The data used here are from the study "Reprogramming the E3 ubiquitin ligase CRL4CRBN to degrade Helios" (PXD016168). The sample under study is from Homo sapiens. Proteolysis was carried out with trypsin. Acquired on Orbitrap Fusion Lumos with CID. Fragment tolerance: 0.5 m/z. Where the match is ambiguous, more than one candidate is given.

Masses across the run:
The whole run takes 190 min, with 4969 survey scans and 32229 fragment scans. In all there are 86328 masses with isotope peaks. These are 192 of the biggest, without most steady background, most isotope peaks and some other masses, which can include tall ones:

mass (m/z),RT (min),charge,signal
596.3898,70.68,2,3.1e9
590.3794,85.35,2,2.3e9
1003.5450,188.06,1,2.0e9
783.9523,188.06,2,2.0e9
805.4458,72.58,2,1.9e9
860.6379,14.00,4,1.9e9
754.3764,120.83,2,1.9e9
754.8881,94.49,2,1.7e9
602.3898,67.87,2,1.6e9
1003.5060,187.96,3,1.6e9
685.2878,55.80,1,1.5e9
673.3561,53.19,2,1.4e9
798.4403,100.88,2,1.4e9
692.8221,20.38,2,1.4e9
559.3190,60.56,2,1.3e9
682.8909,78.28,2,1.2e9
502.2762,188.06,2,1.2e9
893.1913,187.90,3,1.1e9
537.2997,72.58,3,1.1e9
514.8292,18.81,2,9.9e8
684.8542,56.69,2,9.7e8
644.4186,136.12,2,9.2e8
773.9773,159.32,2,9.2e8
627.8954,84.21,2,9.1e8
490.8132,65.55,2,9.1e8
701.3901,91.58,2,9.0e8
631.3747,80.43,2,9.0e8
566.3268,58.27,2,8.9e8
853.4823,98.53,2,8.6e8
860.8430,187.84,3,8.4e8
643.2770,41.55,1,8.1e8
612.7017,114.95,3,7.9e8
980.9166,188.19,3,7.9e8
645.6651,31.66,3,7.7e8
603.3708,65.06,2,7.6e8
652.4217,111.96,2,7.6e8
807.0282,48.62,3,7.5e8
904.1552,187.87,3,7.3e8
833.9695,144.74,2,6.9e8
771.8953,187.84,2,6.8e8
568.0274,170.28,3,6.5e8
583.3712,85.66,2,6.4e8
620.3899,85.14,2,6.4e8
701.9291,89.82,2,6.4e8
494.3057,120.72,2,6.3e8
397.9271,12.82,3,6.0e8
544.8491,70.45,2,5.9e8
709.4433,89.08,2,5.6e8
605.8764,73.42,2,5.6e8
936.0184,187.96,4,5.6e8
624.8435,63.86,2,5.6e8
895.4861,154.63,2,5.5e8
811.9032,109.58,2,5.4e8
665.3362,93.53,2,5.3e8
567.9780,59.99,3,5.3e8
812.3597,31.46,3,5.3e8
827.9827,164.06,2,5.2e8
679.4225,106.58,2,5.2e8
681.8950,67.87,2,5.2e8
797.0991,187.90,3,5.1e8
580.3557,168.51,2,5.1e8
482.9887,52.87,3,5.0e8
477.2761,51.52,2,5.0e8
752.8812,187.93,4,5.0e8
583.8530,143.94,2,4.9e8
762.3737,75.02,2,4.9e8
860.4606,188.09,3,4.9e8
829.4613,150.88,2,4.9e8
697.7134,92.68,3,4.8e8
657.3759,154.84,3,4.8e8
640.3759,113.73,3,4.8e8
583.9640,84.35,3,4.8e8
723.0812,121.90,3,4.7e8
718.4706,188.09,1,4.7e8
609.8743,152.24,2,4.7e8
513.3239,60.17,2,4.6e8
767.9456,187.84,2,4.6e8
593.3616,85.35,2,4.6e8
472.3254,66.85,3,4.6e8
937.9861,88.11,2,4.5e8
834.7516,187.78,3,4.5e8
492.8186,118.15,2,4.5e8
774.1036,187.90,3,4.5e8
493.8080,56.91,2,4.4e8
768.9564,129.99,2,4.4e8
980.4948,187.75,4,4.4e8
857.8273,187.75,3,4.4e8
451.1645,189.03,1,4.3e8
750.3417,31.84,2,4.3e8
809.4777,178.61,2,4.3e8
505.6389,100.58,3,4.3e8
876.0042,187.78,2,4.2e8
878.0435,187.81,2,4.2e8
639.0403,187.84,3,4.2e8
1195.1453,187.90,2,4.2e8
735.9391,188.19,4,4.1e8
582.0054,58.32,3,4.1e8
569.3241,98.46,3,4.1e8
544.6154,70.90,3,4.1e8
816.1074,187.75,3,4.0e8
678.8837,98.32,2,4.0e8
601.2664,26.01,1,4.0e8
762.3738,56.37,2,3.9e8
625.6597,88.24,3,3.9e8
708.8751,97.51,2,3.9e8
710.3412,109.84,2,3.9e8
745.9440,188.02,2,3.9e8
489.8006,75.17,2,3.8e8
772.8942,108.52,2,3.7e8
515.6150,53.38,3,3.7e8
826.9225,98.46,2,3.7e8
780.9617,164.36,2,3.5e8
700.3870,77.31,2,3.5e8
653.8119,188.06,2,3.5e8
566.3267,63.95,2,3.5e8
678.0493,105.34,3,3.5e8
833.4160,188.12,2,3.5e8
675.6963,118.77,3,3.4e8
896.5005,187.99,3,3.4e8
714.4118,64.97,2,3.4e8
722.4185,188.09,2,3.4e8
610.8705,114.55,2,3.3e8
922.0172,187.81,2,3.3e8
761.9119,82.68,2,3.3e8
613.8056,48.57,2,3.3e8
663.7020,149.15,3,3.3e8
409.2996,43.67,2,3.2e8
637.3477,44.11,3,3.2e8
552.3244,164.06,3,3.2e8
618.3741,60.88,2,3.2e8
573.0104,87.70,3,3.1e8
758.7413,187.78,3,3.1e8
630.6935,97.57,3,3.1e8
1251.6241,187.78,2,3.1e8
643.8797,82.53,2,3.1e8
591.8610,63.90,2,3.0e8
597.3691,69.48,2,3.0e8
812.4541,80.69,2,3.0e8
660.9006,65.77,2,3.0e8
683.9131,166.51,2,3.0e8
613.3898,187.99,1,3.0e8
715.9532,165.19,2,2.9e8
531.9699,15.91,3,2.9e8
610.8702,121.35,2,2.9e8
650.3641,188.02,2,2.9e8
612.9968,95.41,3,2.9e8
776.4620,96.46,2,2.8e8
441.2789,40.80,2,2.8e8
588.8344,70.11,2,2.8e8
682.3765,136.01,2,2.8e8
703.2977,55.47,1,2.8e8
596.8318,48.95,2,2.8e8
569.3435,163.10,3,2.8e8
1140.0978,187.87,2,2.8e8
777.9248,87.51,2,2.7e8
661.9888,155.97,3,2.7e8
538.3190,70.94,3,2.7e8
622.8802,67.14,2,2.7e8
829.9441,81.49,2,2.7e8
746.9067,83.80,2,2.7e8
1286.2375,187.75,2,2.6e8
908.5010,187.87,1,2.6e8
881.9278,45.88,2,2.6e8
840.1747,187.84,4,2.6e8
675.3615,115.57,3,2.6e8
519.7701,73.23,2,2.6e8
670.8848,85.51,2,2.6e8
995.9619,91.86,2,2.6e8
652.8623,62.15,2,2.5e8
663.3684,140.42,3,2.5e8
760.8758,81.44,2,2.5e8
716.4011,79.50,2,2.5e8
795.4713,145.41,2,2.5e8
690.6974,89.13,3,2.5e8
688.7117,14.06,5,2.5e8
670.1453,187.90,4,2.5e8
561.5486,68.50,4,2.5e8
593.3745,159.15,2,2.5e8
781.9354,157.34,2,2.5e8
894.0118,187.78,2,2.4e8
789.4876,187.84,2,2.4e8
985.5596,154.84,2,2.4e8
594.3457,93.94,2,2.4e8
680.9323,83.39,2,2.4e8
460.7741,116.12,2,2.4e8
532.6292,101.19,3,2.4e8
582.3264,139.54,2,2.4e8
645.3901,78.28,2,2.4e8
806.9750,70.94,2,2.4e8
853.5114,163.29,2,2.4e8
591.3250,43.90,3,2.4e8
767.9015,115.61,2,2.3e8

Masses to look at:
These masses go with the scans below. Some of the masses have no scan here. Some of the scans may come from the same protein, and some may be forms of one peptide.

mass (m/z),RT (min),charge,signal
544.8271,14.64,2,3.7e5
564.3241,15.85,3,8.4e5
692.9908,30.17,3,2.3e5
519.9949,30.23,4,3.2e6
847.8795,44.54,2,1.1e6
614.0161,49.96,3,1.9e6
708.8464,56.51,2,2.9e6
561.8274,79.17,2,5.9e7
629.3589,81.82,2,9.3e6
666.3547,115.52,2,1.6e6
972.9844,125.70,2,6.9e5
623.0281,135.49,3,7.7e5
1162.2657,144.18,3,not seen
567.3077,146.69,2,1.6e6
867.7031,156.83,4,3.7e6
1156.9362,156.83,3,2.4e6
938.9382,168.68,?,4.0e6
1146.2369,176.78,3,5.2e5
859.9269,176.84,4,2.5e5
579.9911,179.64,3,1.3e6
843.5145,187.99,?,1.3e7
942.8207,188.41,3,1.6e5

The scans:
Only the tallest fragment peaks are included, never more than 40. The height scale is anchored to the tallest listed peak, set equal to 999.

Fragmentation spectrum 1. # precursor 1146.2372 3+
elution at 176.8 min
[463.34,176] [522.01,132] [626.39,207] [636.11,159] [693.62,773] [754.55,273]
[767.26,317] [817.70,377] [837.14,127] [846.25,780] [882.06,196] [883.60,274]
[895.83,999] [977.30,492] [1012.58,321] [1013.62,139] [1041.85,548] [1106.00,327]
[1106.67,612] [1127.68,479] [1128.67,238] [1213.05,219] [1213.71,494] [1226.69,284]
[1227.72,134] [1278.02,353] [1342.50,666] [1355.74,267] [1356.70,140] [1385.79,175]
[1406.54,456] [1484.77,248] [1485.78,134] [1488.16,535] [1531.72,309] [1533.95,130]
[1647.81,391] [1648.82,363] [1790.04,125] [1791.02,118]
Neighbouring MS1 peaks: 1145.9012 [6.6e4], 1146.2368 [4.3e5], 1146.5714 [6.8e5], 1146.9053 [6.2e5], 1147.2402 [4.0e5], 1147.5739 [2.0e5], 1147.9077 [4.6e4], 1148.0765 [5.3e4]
Ion assignments: 463.34 (y2 +SK[TMT6plex]), 626.39 (y3 +Y), 754.55 (y4 +Q), 883.60 (y5 +E), 1012.58 (y6 +E), 1127.68 (y7 +D), 1226.69 (y8 +V), 1355.74 (y9 +E), 1484.77 (y10 +E), 1647.81 (y11 +Y), 522.01 (b4^2), 636.11 (b6^2 +VE), 1385.79 (b7 +D), 693.62 (b7^2), 767.26 (b8^2 +F), 817.70 (b9^2 +T), 846.25 (b10^2 +G), 1790.04 (b11 +V), 895.83 (b11^2), 977.30 (b12^2 +Y), 1041.85 (b13^2 +E), 1106.00 (b14^2 +E), 1213.05 (b16^2 +VD), 1278.02 (b17^2 +E), 1342.50 (b18^2 +E), 1406.54 (b19^2 +Q), 1488.16 (b20^2 +Y), 1531.72 (b21^2 +S), 837.14 (b10-H2O^2), 1013.62 (y6 iso1), 1128.67 (y7 iso1), 1227.72 (y8 iso1), 1356.70 (y9 iso1), 1485.78 (y10 iso1), 1648.82 (y11 iso1), 1791.02 (b11 iso1)
Candidate: [TMT6plex]-YK[TMT6plex]YEVEDFTGVYEEVDEEQYSK[TMT6plex]
How sure: almost certain
Next best: -
From: DNA polymerase alpha catalytic subunit (POLA1, P09884)

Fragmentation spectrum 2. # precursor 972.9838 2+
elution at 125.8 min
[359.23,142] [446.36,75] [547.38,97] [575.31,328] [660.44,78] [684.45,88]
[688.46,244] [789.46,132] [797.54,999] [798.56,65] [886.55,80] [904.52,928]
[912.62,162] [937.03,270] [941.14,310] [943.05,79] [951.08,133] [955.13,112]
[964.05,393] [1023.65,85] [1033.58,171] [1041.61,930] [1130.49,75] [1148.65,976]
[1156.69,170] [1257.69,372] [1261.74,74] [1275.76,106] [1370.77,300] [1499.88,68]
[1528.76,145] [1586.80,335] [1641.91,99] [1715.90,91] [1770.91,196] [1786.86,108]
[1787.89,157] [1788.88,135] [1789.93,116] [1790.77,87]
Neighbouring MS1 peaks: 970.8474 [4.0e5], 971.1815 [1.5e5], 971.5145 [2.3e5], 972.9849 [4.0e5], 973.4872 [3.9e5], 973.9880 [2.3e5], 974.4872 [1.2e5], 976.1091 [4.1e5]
Ion assignments: 684.45 (y6), 797.54 (y7 +I), 912.62 (y8 +D), 1041.61 (y9 +E), 1156.69 (y10 +D), 1257.69 (y11 +T), 1370.77 (y12 +I), 1499.88 (y13 +E), 1586.80 (y14 +S), 359.23 (b1 +[TMT6plex]-E), 446.36 (b2 +S), 575.31 (b3 +E), 688.46 (b4 +I), 789.46 (b5 +T), 904.52 (b6 +D), 1033.58 (b7 +E), 1148.65 (b8 +D), 1261.74 (b9 +I), 1528.76 (b12 +D[Dehydrated]GI), 1641.91 (b13 +L), 1770.91 (b14 +E), 1023.65 (y9-H2O), 886.55 (b6-H2O), 1130.49 (b8-H2O), 547.38 (a3), 660.44 (a4), 964.05 (p-H2O^2), 798.56 (y7 iso1)
Candidate: [TMT6plex]-ESEITDEDID[Dehydrated]GILER
How sure: highly likely
Next best: -
From: SWI/SNF-related matrix-associated actin-dependent regulator of chromatin subfamily A member 5 (SMARCA5, O60264)

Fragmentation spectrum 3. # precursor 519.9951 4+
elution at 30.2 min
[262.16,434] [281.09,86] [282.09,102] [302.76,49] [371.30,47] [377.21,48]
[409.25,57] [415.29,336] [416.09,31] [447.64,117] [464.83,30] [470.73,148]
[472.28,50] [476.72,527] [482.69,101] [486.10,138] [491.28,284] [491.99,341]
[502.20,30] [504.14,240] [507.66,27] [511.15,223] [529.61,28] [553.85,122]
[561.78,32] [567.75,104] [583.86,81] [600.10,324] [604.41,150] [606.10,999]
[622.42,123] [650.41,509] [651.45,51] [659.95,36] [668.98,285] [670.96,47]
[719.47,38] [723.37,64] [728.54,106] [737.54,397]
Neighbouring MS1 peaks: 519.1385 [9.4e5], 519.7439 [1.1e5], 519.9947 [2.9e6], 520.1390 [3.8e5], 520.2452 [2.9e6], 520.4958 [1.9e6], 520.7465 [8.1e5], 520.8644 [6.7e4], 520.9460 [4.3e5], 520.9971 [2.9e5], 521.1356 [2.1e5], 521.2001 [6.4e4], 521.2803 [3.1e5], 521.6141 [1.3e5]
Ion assignments: 262.16 (y2 +SR), 377.21 (y3 +D), 491.28 (y4 +N), 604.41 (y5 +L), 302.76 (y5^2), 371.30 (y6^2 +H), 472.28 (y8^2 +SD), 553.85 (y9^2 +Y), 415.29 (y10^3 +H), 670.96 (y11^2 +P), 447.64 (y11^3), 476.72 (y12^3 +S), 650.41 (b4), 668.98 (b10^2), 737.54 (b11^2 +H), 491.99 (b11^3), 606.10 (b14^3 +LND), 723.37 (y6-H2O), 719.47 (b5-H2O), 659.95 (b10-H2O^2), 728.54 (b11-H2O^2), 567.75 (b8^2 or b13^3), 622.42 (y10^2 or a4), 651.45 (b4 iso1)
Candidate: [TMT6plex]-GFTDSPHYSDHLNDSR
How sure: almost certain
Next best: -
From: Transcription factor 12 (TCF12, Q99081)

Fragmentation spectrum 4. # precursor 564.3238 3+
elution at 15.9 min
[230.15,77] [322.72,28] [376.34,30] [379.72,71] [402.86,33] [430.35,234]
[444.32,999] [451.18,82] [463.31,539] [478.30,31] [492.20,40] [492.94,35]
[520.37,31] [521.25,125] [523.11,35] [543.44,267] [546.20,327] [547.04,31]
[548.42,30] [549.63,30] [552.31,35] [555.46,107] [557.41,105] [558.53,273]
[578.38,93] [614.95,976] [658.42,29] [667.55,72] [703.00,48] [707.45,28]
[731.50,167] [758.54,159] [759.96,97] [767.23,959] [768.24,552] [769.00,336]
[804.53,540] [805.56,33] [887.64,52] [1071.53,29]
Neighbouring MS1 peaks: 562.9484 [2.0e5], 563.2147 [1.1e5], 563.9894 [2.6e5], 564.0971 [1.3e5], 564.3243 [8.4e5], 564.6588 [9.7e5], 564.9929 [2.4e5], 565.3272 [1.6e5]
Ion assignments: 376.34 (y1 +K[TMT6plex]), 463.31 (y2 +S), 578.38 (y3 +D), 707.45 (y4 +E), 804.53 (y5 +P), 402.86 (y5^2), 703.00 (y8^2 +K[TMT6plex]NE), 322.72 (b2^2 +[TMT6plex]-GK[TMT6plex]), 758.54 (b3 +N), 379.72 (b3^2), 887.64 (b4 +E), 444.32 (b4^2), 492.94 (b5^2 +P), 557.41 (b6^2 +E), 614.95 (b7^2 +D), 658.42 (b8^2 +S), 548.42 (b6-H2O^2), 558.53 (p-H2O^3), 805.56 (y5 iso1)
Candidate: [TMT6plex]-GK[TMT6plex]NEPEDSK[TMT6plex]
How sure: almost certain
Next best: -
From: Origin recognition complex subunit 3 (ORC3, Q9UBD5)

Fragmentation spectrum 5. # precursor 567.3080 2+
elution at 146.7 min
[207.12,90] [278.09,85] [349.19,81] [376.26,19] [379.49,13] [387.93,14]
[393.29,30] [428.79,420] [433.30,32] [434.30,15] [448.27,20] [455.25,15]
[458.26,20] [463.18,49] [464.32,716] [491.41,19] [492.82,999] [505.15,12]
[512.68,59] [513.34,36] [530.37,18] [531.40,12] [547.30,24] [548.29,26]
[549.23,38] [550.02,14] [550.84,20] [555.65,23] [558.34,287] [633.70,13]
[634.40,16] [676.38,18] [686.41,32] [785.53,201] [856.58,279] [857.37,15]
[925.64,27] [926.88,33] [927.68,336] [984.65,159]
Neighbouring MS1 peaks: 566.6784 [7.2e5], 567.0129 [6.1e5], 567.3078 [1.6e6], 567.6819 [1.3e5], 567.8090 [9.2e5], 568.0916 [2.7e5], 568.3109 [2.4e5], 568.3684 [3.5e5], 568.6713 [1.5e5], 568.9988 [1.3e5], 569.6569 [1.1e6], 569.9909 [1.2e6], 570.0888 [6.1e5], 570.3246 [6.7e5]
Ion assignments: 207.12 (y2 +GM), 278.09 (y3 +A), 349.19 (y4 +A), 686.41 (b4), 785.53 (b5 +V), 856.58 (b6 +A), 927.68 (b7 +A), 984.65 (b8 +G), 558.34 (p-H2O^2)
Candidate: [TMT6plex]-EVLDVAAGM
How sure: almost certain
Next best: -
From: Methionine aminopeptidase 1 (METAP1, P53582)

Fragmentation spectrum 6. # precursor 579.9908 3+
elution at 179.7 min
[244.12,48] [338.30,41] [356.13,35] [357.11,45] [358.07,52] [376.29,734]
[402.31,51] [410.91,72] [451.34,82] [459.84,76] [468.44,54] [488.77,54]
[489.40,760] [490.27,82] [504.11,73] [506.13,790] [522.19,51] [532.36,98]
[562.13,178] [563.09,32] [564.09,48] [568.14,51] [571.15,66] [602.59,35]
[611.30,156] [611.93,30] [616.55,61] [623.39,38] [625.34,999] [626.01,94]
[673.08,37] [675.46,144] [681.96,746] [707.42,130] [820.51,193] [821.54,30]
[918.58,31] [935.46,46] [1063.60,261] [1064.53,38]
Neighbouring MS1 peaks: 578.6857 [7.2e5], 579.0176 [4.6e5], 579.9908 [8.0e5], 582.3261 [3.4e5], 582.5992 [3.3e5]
Ion assignments: 376.29 (y1 +K[TMT6plex]), 489.40 (y2 +L), 675.46 (y3 +W), 338.30 (y3^2), 918.58 (y5 +DQ), 522.19 (b2 +[TMT6plex]-YE), 707.42 (b4 +NA), 820.51 (b5 +I), 410.91 (b5^2), 935.46 (b6 +D), 468.44 (b6^2), 1063.60 (b7 +Q), 532.36 (b7^2), 625.34 (b8^2 +W), 681.96 (b9^2 +L), 490.27 (y2 iso1), 821.54 (b5 iso1), 1064.53 (b7 iso1)
Candidate: [TMT6plex]-YENAIDQWLK[TMT6plex]
How sure: almost certain
Next best: -
From: Arylsulfatase K (ARSK, Q6UWY0)

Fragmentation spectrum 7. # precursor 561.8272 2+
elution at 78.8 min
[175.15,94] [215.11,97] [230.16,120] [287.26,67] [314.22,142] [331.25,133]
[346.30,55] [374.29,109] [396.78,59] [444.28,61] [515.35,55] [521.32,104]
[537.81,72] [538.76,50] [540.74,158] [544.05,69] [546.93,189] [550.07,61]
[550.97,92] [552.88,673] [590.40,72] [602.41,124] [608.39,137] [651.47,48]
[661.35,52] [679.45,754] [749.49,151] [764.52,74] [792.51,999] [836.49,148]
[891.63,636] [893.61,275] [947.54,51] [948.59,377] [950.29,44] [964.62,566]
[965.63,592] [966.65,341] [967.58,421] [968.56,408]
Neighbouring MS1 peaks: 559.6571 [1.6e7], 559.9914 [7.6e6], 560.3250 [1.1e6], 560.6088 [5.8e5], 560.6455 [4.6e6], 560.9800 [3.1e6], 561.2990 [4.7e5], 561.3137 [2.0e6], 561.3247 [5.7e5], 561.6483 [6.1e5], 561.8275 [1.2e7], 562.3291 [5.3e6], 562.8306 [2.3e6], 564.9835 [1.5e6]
Ion assignments: 175.15 (y1 +R), 331.25 (y3 +VG), 444.28 (y4 +L), 515.35 (y5 +A), 602.41 (y6 +S), 749.49 (y7 +F), 836.49 (y8 +S), 287.26 (b1 +[TMT6plex]-G), 374.29 (b2 +S), 521.32 (b3 +F), 608.39 (b4 +S), 679.45 (b5 +A), 792.51 (b6 +L), 891.63 (b7 +V), 948.59 (b8 +G), 215.11 (y2-NH3), 314.22 (y3-NH3), 590.40 (b4-H2O), 661.35 (b5-H2O), 346.30 (a2), 651.47 (a5), 764.52 (a6), 552.88 (p-H2O^2)
Candidate: [TMT6plex]-GSFSALVGR
How sure: almost certain
Next best: -
From: Cullin-4A (CUL4A, Q13619)

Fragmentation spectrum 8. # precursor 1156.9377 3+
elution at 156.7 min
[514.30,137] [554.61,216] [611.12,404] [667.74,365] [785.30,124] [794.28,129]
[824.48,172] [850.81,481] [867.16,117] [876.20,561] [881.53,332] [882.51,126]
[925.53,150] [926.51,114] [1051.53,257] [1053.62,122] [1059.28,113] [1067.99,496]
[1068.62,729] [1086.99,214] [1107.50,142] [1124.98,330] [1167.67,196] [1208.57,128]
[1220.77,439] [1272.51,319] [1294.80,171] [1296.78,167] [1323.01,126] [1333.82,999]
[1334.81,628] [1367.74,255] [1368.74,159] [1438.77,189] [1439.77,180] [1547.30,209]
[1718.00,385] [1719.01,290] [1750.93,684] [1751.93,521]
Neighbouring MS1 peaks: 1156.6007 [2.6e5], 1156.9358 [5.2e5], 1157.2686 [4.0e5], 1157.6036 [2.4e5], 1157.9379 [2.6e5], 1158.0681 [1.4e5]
Ion assignments: 824.48 (y5), 925.53 (y6 +T), 1053.62 (y7 +Q), 1167.67 (y8 +N), 1296.78 (y9 +E), 1367.74 (y10 +A), 1438.77 (y11 +A), 876.20 (y14^2 +PSQ[Deamidated]), 1068.62 (y18^2), 1124.98 (y19^2 +L), 1294.80 (y22^2 +PEI), 514.30 (b2 +[TMT6plex]-HF), 881.53 (b6), 1107.50 (b8 +PE), 554.61 (b8^2), 1220.77 (b9 +I), 611.12 (b9^2), 1333.82 (b10 +L), 667.74 (b10^2), 1718.00 (b14), 1051.53 (b18^2), 1086.99 (b19^2 +A), 1208.57 (b21^2 +EN), 1272.51 (b22^2 +Q), 1323.01 (b23^2 +T), 1547.30 (b27^2), 850.81 (b14-H2O^2), 882.51 (b6 iso1), 926.51 (y6 iso1), 1334.81 (b10 iso1), 1368.74 (y10 iso1), 1439.77 (y11 iso1), 1719.01 (b14 iso1)
Candidate: [TMT6plex]-HFPVGNPEILPSSLPSQ[Deamidated]AAENQTSTMEK[TMT6plex]
How sure: less likely
Next best: [TMT6plex]-HFPVGN[Deamidated]PEILPSSLPSQAAENQTSTMEK[TMT6plex] (less likely); [TMT6plex]-HFPVGNPEILPSSLPSQAAENQTSTMEK[TMT6plex] with an M+1 precursor (less likely)
The extra dalton could be deamidation or an isotope peak.
From: XIAP-associated factor 1 (XAF1, Q6GPH4)

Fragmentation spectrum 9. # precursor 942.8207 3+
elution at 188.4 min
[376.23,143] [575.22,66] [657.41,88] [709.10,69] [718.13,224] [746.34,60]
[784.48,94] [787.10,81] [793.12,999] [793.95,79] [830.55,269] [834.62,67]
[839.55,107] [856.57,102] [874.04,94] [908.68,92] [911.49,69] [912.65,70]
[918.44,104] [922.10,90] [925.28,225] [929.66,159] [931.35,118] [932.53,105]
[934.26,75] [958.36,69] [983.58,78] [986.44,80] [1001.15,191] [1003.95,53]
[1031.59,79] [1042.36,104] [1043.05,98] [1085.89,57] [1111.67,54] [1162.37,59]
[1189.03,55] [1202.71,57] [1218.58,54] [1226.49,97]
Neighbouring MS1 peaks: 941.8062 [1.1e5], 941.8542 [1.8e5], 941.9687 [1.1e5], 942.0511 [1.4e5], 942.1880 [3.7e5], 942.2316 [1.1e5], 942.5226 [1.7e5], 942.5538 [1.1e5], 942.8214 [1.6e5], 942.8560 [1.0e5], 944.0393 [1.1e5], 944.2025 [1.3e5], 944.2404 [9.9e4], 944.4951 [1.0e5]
Ion assignments: no ion series assigned
Candidate: unknown

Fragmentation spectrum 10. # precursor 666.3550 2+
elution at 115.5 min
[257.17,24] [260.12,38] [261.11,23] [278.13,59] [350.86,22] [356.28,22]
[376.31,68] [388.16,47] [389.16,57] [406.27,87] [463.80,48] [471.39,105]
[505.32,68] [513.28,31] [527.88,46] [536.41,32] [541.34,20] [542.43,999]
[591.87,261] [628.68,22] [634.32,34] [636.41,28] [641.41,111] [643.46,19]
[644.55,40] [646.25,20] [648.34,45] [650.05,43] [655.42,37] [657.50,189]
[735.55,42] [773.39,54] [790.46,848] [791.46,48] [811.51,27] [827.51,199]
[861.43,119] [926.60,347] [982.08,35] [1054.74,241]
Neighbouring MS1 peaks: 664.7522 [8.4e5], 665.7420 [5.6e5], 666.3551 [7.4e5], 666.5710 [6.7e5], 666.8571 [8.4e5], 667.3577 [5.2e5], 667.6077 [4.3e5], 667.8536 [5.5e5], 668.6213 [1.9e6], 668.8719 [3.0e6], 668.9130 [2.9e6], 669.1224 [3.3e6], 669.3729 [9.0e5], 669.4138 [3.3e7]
Ion assignments: 278.13 (y2 +QM), 406.27 (y3 +Q), 505.32 (y4 +V), 636.41 (y5 +M), 790.46 (y7 +PG), 861.43 (y8 +A), 471.39 (b2 +[TMT6plex]-QL), 542.43 (b3 +A), 827.51 (b6 +PGM), 926.60 (b7 +V), 1054.74 (b8 +Q), 260.12 (y2-H2O), 388.16 (y3-H2O), 389.16 (y3-NH3), 773.39 (y7-NH3), 657.50 (p-H2O^2), 791.46 (y7 iso1)
Candidate: [TMT6plex]-QLAPGMVQQM
How sure: almost certain
Next best: -
From: DnaJ homolog subfamily A member 2 (DNAJA2, O60884)

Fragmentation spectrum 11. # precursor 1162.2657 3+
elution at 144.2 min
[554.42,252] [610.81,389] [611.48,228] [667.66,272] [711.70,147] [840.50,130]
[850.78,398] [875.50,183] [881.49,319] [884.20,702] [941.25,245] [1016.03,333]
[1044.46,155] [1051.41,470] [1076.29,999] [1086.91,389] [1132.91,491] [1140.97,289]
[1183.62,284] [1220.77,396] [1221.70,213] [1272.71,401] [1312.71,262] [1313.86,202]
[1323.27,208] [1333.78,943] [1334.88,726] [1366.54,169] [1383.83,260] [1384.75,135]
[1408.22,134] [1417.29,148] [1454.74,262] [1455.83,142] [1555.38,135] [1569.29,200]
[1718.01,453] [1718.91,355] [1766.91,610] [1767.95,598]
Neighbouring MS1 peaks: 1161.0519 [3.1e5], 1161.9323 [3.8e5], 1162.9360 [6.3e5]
Ion assignments: 840.50 (y5), 1183.62 (y8 +NQT), 1312.71 (y9 +E), 1383.83 (y10 +A), 1454.74 (y11 +A), 884.20 (y14^2 +PSQ[Deamidated]), 941.25 (y15^2 +L), 1076.29 (y18^2 +PSS), 1132.91 (y19^2 +L), 611.48 (b3 +[TMT6plex]-HFP), 881.49 (b6 +VGN), 554.42 (b8^2 +PE), 1220.77 (b9 +I), 610.81 (b9^2), 1333.78 (b10 +L), 667.66 (b10^2), 1718.01 (b14), 1016.03 (b17^2 +PSQ[Deamidated]), 1051.41 (b18^2 +A), 1086.91 (b19^2 +A), 1272.71 (b22^2 +ENQ), 1323.27 (b23^2 +T), 1417.29 (b25^2 +ST), 1555.38 (b27^2 +M[Oxidation]E), 875.50 (y14-H2O^2), 1408.22 (b25-H2O^2), 1366.54 (b24^2 or y10-NH3), 1221.70 (b9 iso1), 1313.86 (y9 iso1), 1334.88 (b10 iso1), 1384.75 (y10 iso1), 1455.83 (y11 iso1), 1718.91 (b14 iso1)
Candidate: [TMT6plex]-HFPVGNPEILPSSLPSQ[Deamidated]AAENQTSTM[Oxidation]EK[TMT6plex]
How sure: more likely than not
Next best: -
From: XIAP-associated factor 1 (XAF1, Q6GPH4), if the peptide is right

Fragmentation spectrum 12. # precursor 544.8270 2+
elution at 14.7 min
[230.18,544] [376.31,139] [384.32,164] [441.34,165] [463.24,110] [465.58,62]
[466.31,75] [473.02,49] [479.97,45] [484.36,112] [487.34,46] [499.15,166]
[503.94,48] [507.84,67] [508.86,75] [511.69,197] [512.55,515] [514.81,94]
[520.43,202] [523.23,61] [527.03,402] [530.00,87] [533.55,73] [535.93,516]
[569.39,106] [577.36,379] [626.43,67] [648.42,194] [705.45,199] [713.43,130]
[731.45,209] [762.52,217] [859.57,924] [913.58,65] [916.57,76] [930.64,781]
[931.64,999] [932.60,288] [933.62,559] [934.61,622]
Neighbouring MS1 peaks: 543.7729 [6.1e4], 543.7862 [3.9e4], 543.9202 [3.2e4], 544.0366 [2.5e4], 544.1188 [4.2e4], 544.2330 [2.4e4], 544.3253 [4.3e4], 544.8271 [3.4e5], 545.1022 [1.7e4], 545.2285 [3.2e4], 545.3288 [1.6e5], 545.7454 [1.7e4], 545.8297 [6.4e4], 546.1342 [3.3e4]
Ion assignments: 376.31 (y1 +K[TMT6plex]), 463.24 (y2 +S), 520.43 (y3 +G), 577.36 (y4 +G), 648.42 (y5 +A), 705.45 (y6 +G), 762.52 (y7 +G), 384.32 (b2 +[TMT6plex]-PG), 441.34 (b3 +G), 569.39 (b5 +AG), 626.43 (b6 +G), 713.43 (b7 +S), 484.36 (a4), 535.93 (p-H2O^2)
Candidate: [TMT6plex]-PGGAGGSK[TMT6plex]
How sure: almost certain
Next best: -
From: Cullin-4A (CUL4A, Q13619)

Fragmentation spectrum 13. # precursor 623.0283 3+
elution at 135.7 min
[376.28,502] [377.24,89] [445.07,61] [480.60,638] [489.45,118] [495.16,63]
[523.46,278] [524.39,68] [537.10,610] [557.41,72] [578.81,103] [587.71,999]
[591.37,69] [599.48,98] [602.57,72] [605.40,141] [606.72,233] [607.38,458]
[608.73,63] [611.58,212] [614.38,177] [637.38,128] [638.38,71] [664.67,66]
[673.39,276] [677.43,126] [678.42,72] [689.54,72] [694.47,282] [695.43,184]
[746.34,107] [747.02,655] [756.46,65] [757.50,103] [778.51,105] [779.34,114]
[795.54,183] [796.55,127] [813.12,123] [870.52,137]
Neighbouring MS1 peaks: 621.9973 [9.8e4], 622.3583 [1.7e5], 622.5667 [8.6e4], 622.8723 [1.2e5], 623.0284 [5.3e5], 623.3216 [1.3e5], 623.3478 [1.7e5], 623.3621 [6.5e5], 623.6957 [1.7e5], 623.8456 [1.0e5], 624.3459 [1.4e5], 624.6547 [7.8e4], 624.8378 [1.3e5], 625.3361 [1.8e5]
Ion assignments: 376.28 (y1 +K[TMT6plex]), 523.46 (y2 +F), 637.38 (y3 +N), 694.47 (y4 +G), 795.54 (y5 +T), 445.07 (b7^2), 480.60 (b8^2 +A), 537.10 (b9^2 +I), 587.71 (b10^2 +T), 746.34 (b13^2 +GNF), 677.43 (y4-NH3), 778.51 (y5-NH3), 870.52 (b7-H2O), 377.24 (y1 iso1), 524.39 (y2 iso1), 638.38 (y3 iso1), 678.42 (y4-NH3 iso1)
Candidate: [TMT6plex]-SSSVAVQAITGNFK[TMT6plex]
How sure: highly likely
Next best: -
From: Nuclear pore complex protein Nup155 (NUP155, O75694)

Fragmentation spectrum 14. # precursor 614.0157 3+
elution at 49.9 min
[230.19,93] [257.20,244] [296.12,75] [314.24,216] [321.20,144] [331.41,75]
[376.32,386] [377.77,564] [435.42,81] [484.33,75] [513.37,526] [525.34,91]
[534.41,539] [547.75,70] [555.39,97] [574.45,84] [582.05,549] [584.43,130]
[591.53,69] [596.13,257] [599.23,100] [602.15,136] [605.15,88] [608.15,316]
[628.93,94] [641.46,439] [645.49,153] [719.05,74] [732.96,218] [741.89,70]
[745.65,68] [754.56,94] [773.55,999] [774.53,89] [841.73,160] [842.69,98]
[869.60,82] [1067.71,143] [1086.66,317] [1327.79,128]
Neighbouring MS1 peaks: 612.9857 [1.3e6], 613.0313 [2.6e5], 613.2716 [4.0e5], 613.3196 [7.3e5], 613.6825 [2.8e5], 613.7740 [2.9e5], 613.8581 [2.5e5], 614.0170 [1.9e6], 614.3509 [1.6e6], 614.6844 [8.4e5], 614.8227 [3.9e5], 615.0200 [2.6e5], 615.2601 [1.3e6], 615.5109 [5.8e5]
Ion assignments: 376.32 (y1 +K[TMT6plex]), 513.37 (y2 +H), 257.20 (y2^2), 584.43 (y3 +A), 641.46 (y4 +G), 321.20 (y4^2), 754.56 (y5 +L), 377.77 (y5^2), 869.60 (y6 +D), 435.42 (y6^2), 1067.71 (y8 +PT), 534.41 (y8^2), 574.45 (b4), 645.49 (b5 +A), 773.55 (b6 +Q), 1086.66 (b9 +PTD), 628.93 (b11^2 +LG), 1327.79 (b12 +A), 732.96 (b13^2 +H), 525.34 (y8-H2O^2), 591.53 (b10-H2O^2), 745.65 (a6), 608.15 (p-H2O^3), 774.53 (b6 iso1)
Candidate: [TMT6plex]-SLGSAQPTDLGAHK[TMT6plex]
How sure: almost certain
Next best: -
From: Isoform 2 of Interferon regulatory factor 2-binding protein 2 (IRF2BP2, Q7Z5L9-2) (or a close relative)

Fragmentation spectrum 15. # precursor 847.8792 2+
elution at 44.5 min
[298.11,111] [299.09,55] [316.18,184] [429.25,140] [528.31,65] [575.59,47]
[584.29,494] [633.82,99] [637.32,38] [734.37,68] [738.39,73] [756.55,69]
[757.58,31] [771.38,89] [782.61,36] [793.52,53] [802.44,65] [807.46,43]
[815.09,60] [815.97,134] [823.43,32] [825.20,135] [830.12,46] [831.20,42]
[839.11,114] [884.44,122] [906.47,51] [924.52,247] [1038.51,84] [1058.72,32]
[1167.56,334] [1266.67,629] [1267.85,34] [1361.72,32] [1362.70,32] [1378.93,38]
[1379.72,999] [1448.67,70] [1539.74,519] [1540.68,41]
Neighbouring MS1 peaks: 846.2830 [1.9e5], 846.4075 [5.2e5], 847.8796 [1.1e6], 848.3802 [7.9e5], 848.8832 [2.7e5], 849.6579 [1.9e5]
Ion assignments: 316.18 (y2 +C[Carbamidomethyl]H), 429.25 (y3 +I), 528.31 (y4 +V), 771.38 (y6 +NE), 637.32 (b3 +[TMT6plex]-SC[Carbamidomethyl]C[Carbamidomethyl]), 738.39 (b4 +T), 924.52 (b6 +SV), 1038.51 (b7 +N), 1167.56 (b8 +E), 1266.67 (b9 +V), 1379.72 (b10 +I), 1539.74 (b11 +C[Carbamidomethyl]), 298.11 (y2-H2O), 807.46 (b5-H2O), 906.47 (b6-H2O), 1361.72 (b10-H2O), 839.11 (p-H2O^2), 1267.85 (b9 iso1), 1540.68 (b11 iso1)
Candidate: [TMT6plex]-SC[Carbamidomethyl]C[Carbamidomethyl]TSVNEVIC[Carbamidomethyl]H
How sure: almost certain
Next best: -
From: Methionine aminopeptidase 1 (METAP1, P53582)

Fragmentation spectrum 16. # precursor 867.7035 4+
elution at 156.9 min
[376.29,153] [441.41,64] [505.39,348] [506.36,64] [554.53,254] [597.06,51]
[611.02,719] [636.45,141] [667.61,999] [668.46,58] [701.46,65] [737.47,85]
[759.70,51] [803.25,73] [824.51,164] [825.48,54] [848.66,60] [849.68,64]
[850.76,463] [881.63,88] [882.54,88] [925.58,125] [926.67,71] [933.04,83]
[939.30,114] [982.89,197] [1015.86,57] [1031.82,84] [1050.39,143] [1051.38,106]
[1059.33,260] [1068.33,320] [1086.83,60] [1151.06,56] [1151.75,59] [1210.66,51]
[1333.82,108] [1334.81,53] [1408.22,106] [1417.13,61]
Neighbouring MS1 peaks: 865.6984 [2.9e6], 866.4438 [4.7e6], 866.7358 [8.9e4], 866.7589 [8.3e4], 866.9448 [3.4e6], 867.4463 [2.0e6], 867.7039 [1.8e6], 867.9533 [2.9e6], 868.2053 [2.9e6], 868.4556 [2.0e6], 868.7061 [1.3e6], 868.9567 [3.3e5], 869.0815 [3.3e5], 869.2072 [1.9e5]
Ion assignments: 376.29 (y1 +K[TMT6plex]), 505.39 (y2 +E), 636.45 (y3 +M), 737.47 (y4 +T), 824.51 (y5 +S), 925.58 (y6 +T), 1068.33 (y18^2), 881.63 (b6), 441.41 (b6^2), 554.53 (b8^2 +PE), 611.02 (b9^2 +I), 1333.82 (b10 +L), 667.61 (b10^2), 759.70 (b12^2 +PS), 803.25 (b13^2 +S), 1015.86 (b17^2), 1086.83 (b19^2 +AA), 1151.06 (b20^2 +E), 1417.13 (b25^2), 1059.33 (y18-H2O^2), 850.76 (b14-H2O^2), 506.36 (y2 iso1), 825.48 (y5 iso1), 926.67 (y6 iso1), 1334.81 (b10 iso1)
Candidate: [TMT6plex]-HFPVGNPEILPSSLPSQAAENQTSTMEK[TMT6plex]
How sure: almost certain
Next best: -
From: XIAP-associated factor 1 (XAF1, Q6GPH4)

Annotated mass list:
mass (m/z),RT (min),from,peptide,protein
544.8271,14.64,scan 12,[TMT6plex]-PGGAGGSK[TMT6plex],CUL4A
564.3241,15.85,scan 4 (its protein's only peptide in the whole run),[TMT6plex]-GK[TMT6plex]NEPEDSK[TMT6plex],ORC3 (rests on one peptide)
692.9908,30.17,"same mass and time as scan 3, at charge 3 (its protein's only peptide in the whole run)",[TMT6plex]-GFTDSPHYSDHLNDSR,TCF12 (rests on one peptide)
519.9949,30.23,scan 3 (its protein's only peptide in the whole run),[TMT6plex]-GFTDSPHYSDHLNDSR,TCF12 (rests on one peptide)
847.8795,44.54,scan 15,[TMT6plex]-SC[Carbamidomethyl]C[Carbamidomethyl]TSVNEVIC[Carbamidomethyl]H,METAP1
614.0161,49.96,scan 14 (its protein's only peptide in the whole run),[TMT6plex]-SLGSAQPTDLGAHK[TMT6plex],IRF2BP2 (or a close relative) (rests on one peptide)
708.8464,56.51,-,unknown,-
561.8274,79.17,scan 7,[TMT6plex]-GSFSALVGR,CUL4A
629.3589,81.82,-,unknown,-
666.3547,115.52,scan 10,[TMT6plex]-QLAPGMVQQM,DNAJA2
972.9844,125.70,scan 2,[TMT6plex]-ESEITDEDID[Dehydrated]GILER,SMARCA5
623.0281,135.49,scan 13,[TMT6plex]-SSSVAVQAITGNFK[TMT6plex],NUP155
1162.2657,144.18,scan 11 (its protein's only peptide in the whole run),[TMT6plex]-HFPVGNPEILPSSLPSQ[Deamidated]AAENQTSTM[Oxidation]EK[TMT6plex] (uncertain),"XAF1, if the peptide is right (rests on one peptide)"
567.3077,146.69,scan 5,[TMT6plex]-EVLDVAAGM,METAP1
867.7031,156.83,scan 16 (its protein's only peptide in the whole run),[TMT6plex]-HFPVGNPEILPSSLPSQAAENQTSTMEK[TMT6plex],XAF1 (rests on one peptide)
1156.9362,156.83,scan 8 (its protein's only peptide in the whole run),[TMT6plex]-HFPVGNPEILPSSLPSQ[Deamidated]AAENQTSTMEK[TMT6plex] (uncertain),XAF1 (rests on one peptide)
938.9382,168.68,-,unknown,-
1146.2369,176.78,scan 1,[TMT6plex]-YK[TMT6plex]YEVEDFTGVYEEVDEEQYSK[TMT6plex],POLA1
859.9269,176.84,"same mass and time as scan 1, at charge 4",[TMT6plex]-YK[TMT6plex]YEVEDFTGVYEEVDEEQYSK[TMT6plex],POLA1
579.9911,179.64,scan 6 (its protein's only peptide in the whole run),[TMT6plex]-YENAIDQWLK[TMT6plex],ARSK (rests on one peptide)
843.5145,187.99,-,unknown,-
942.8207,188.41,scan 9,unknown,-

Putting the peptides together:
- Scans 5 and 15: 2 peptides of Methionine aminopeptidase 1 (METAP1, P53582). These scans cover residues 148-156 and 192-203 of its 386 residues.
- Scans 7 and 12: 2 peptides of Cullin-4A (CUL4A, Q13619). These scans cover residues 9-17 and 34-41 of its 759 residues.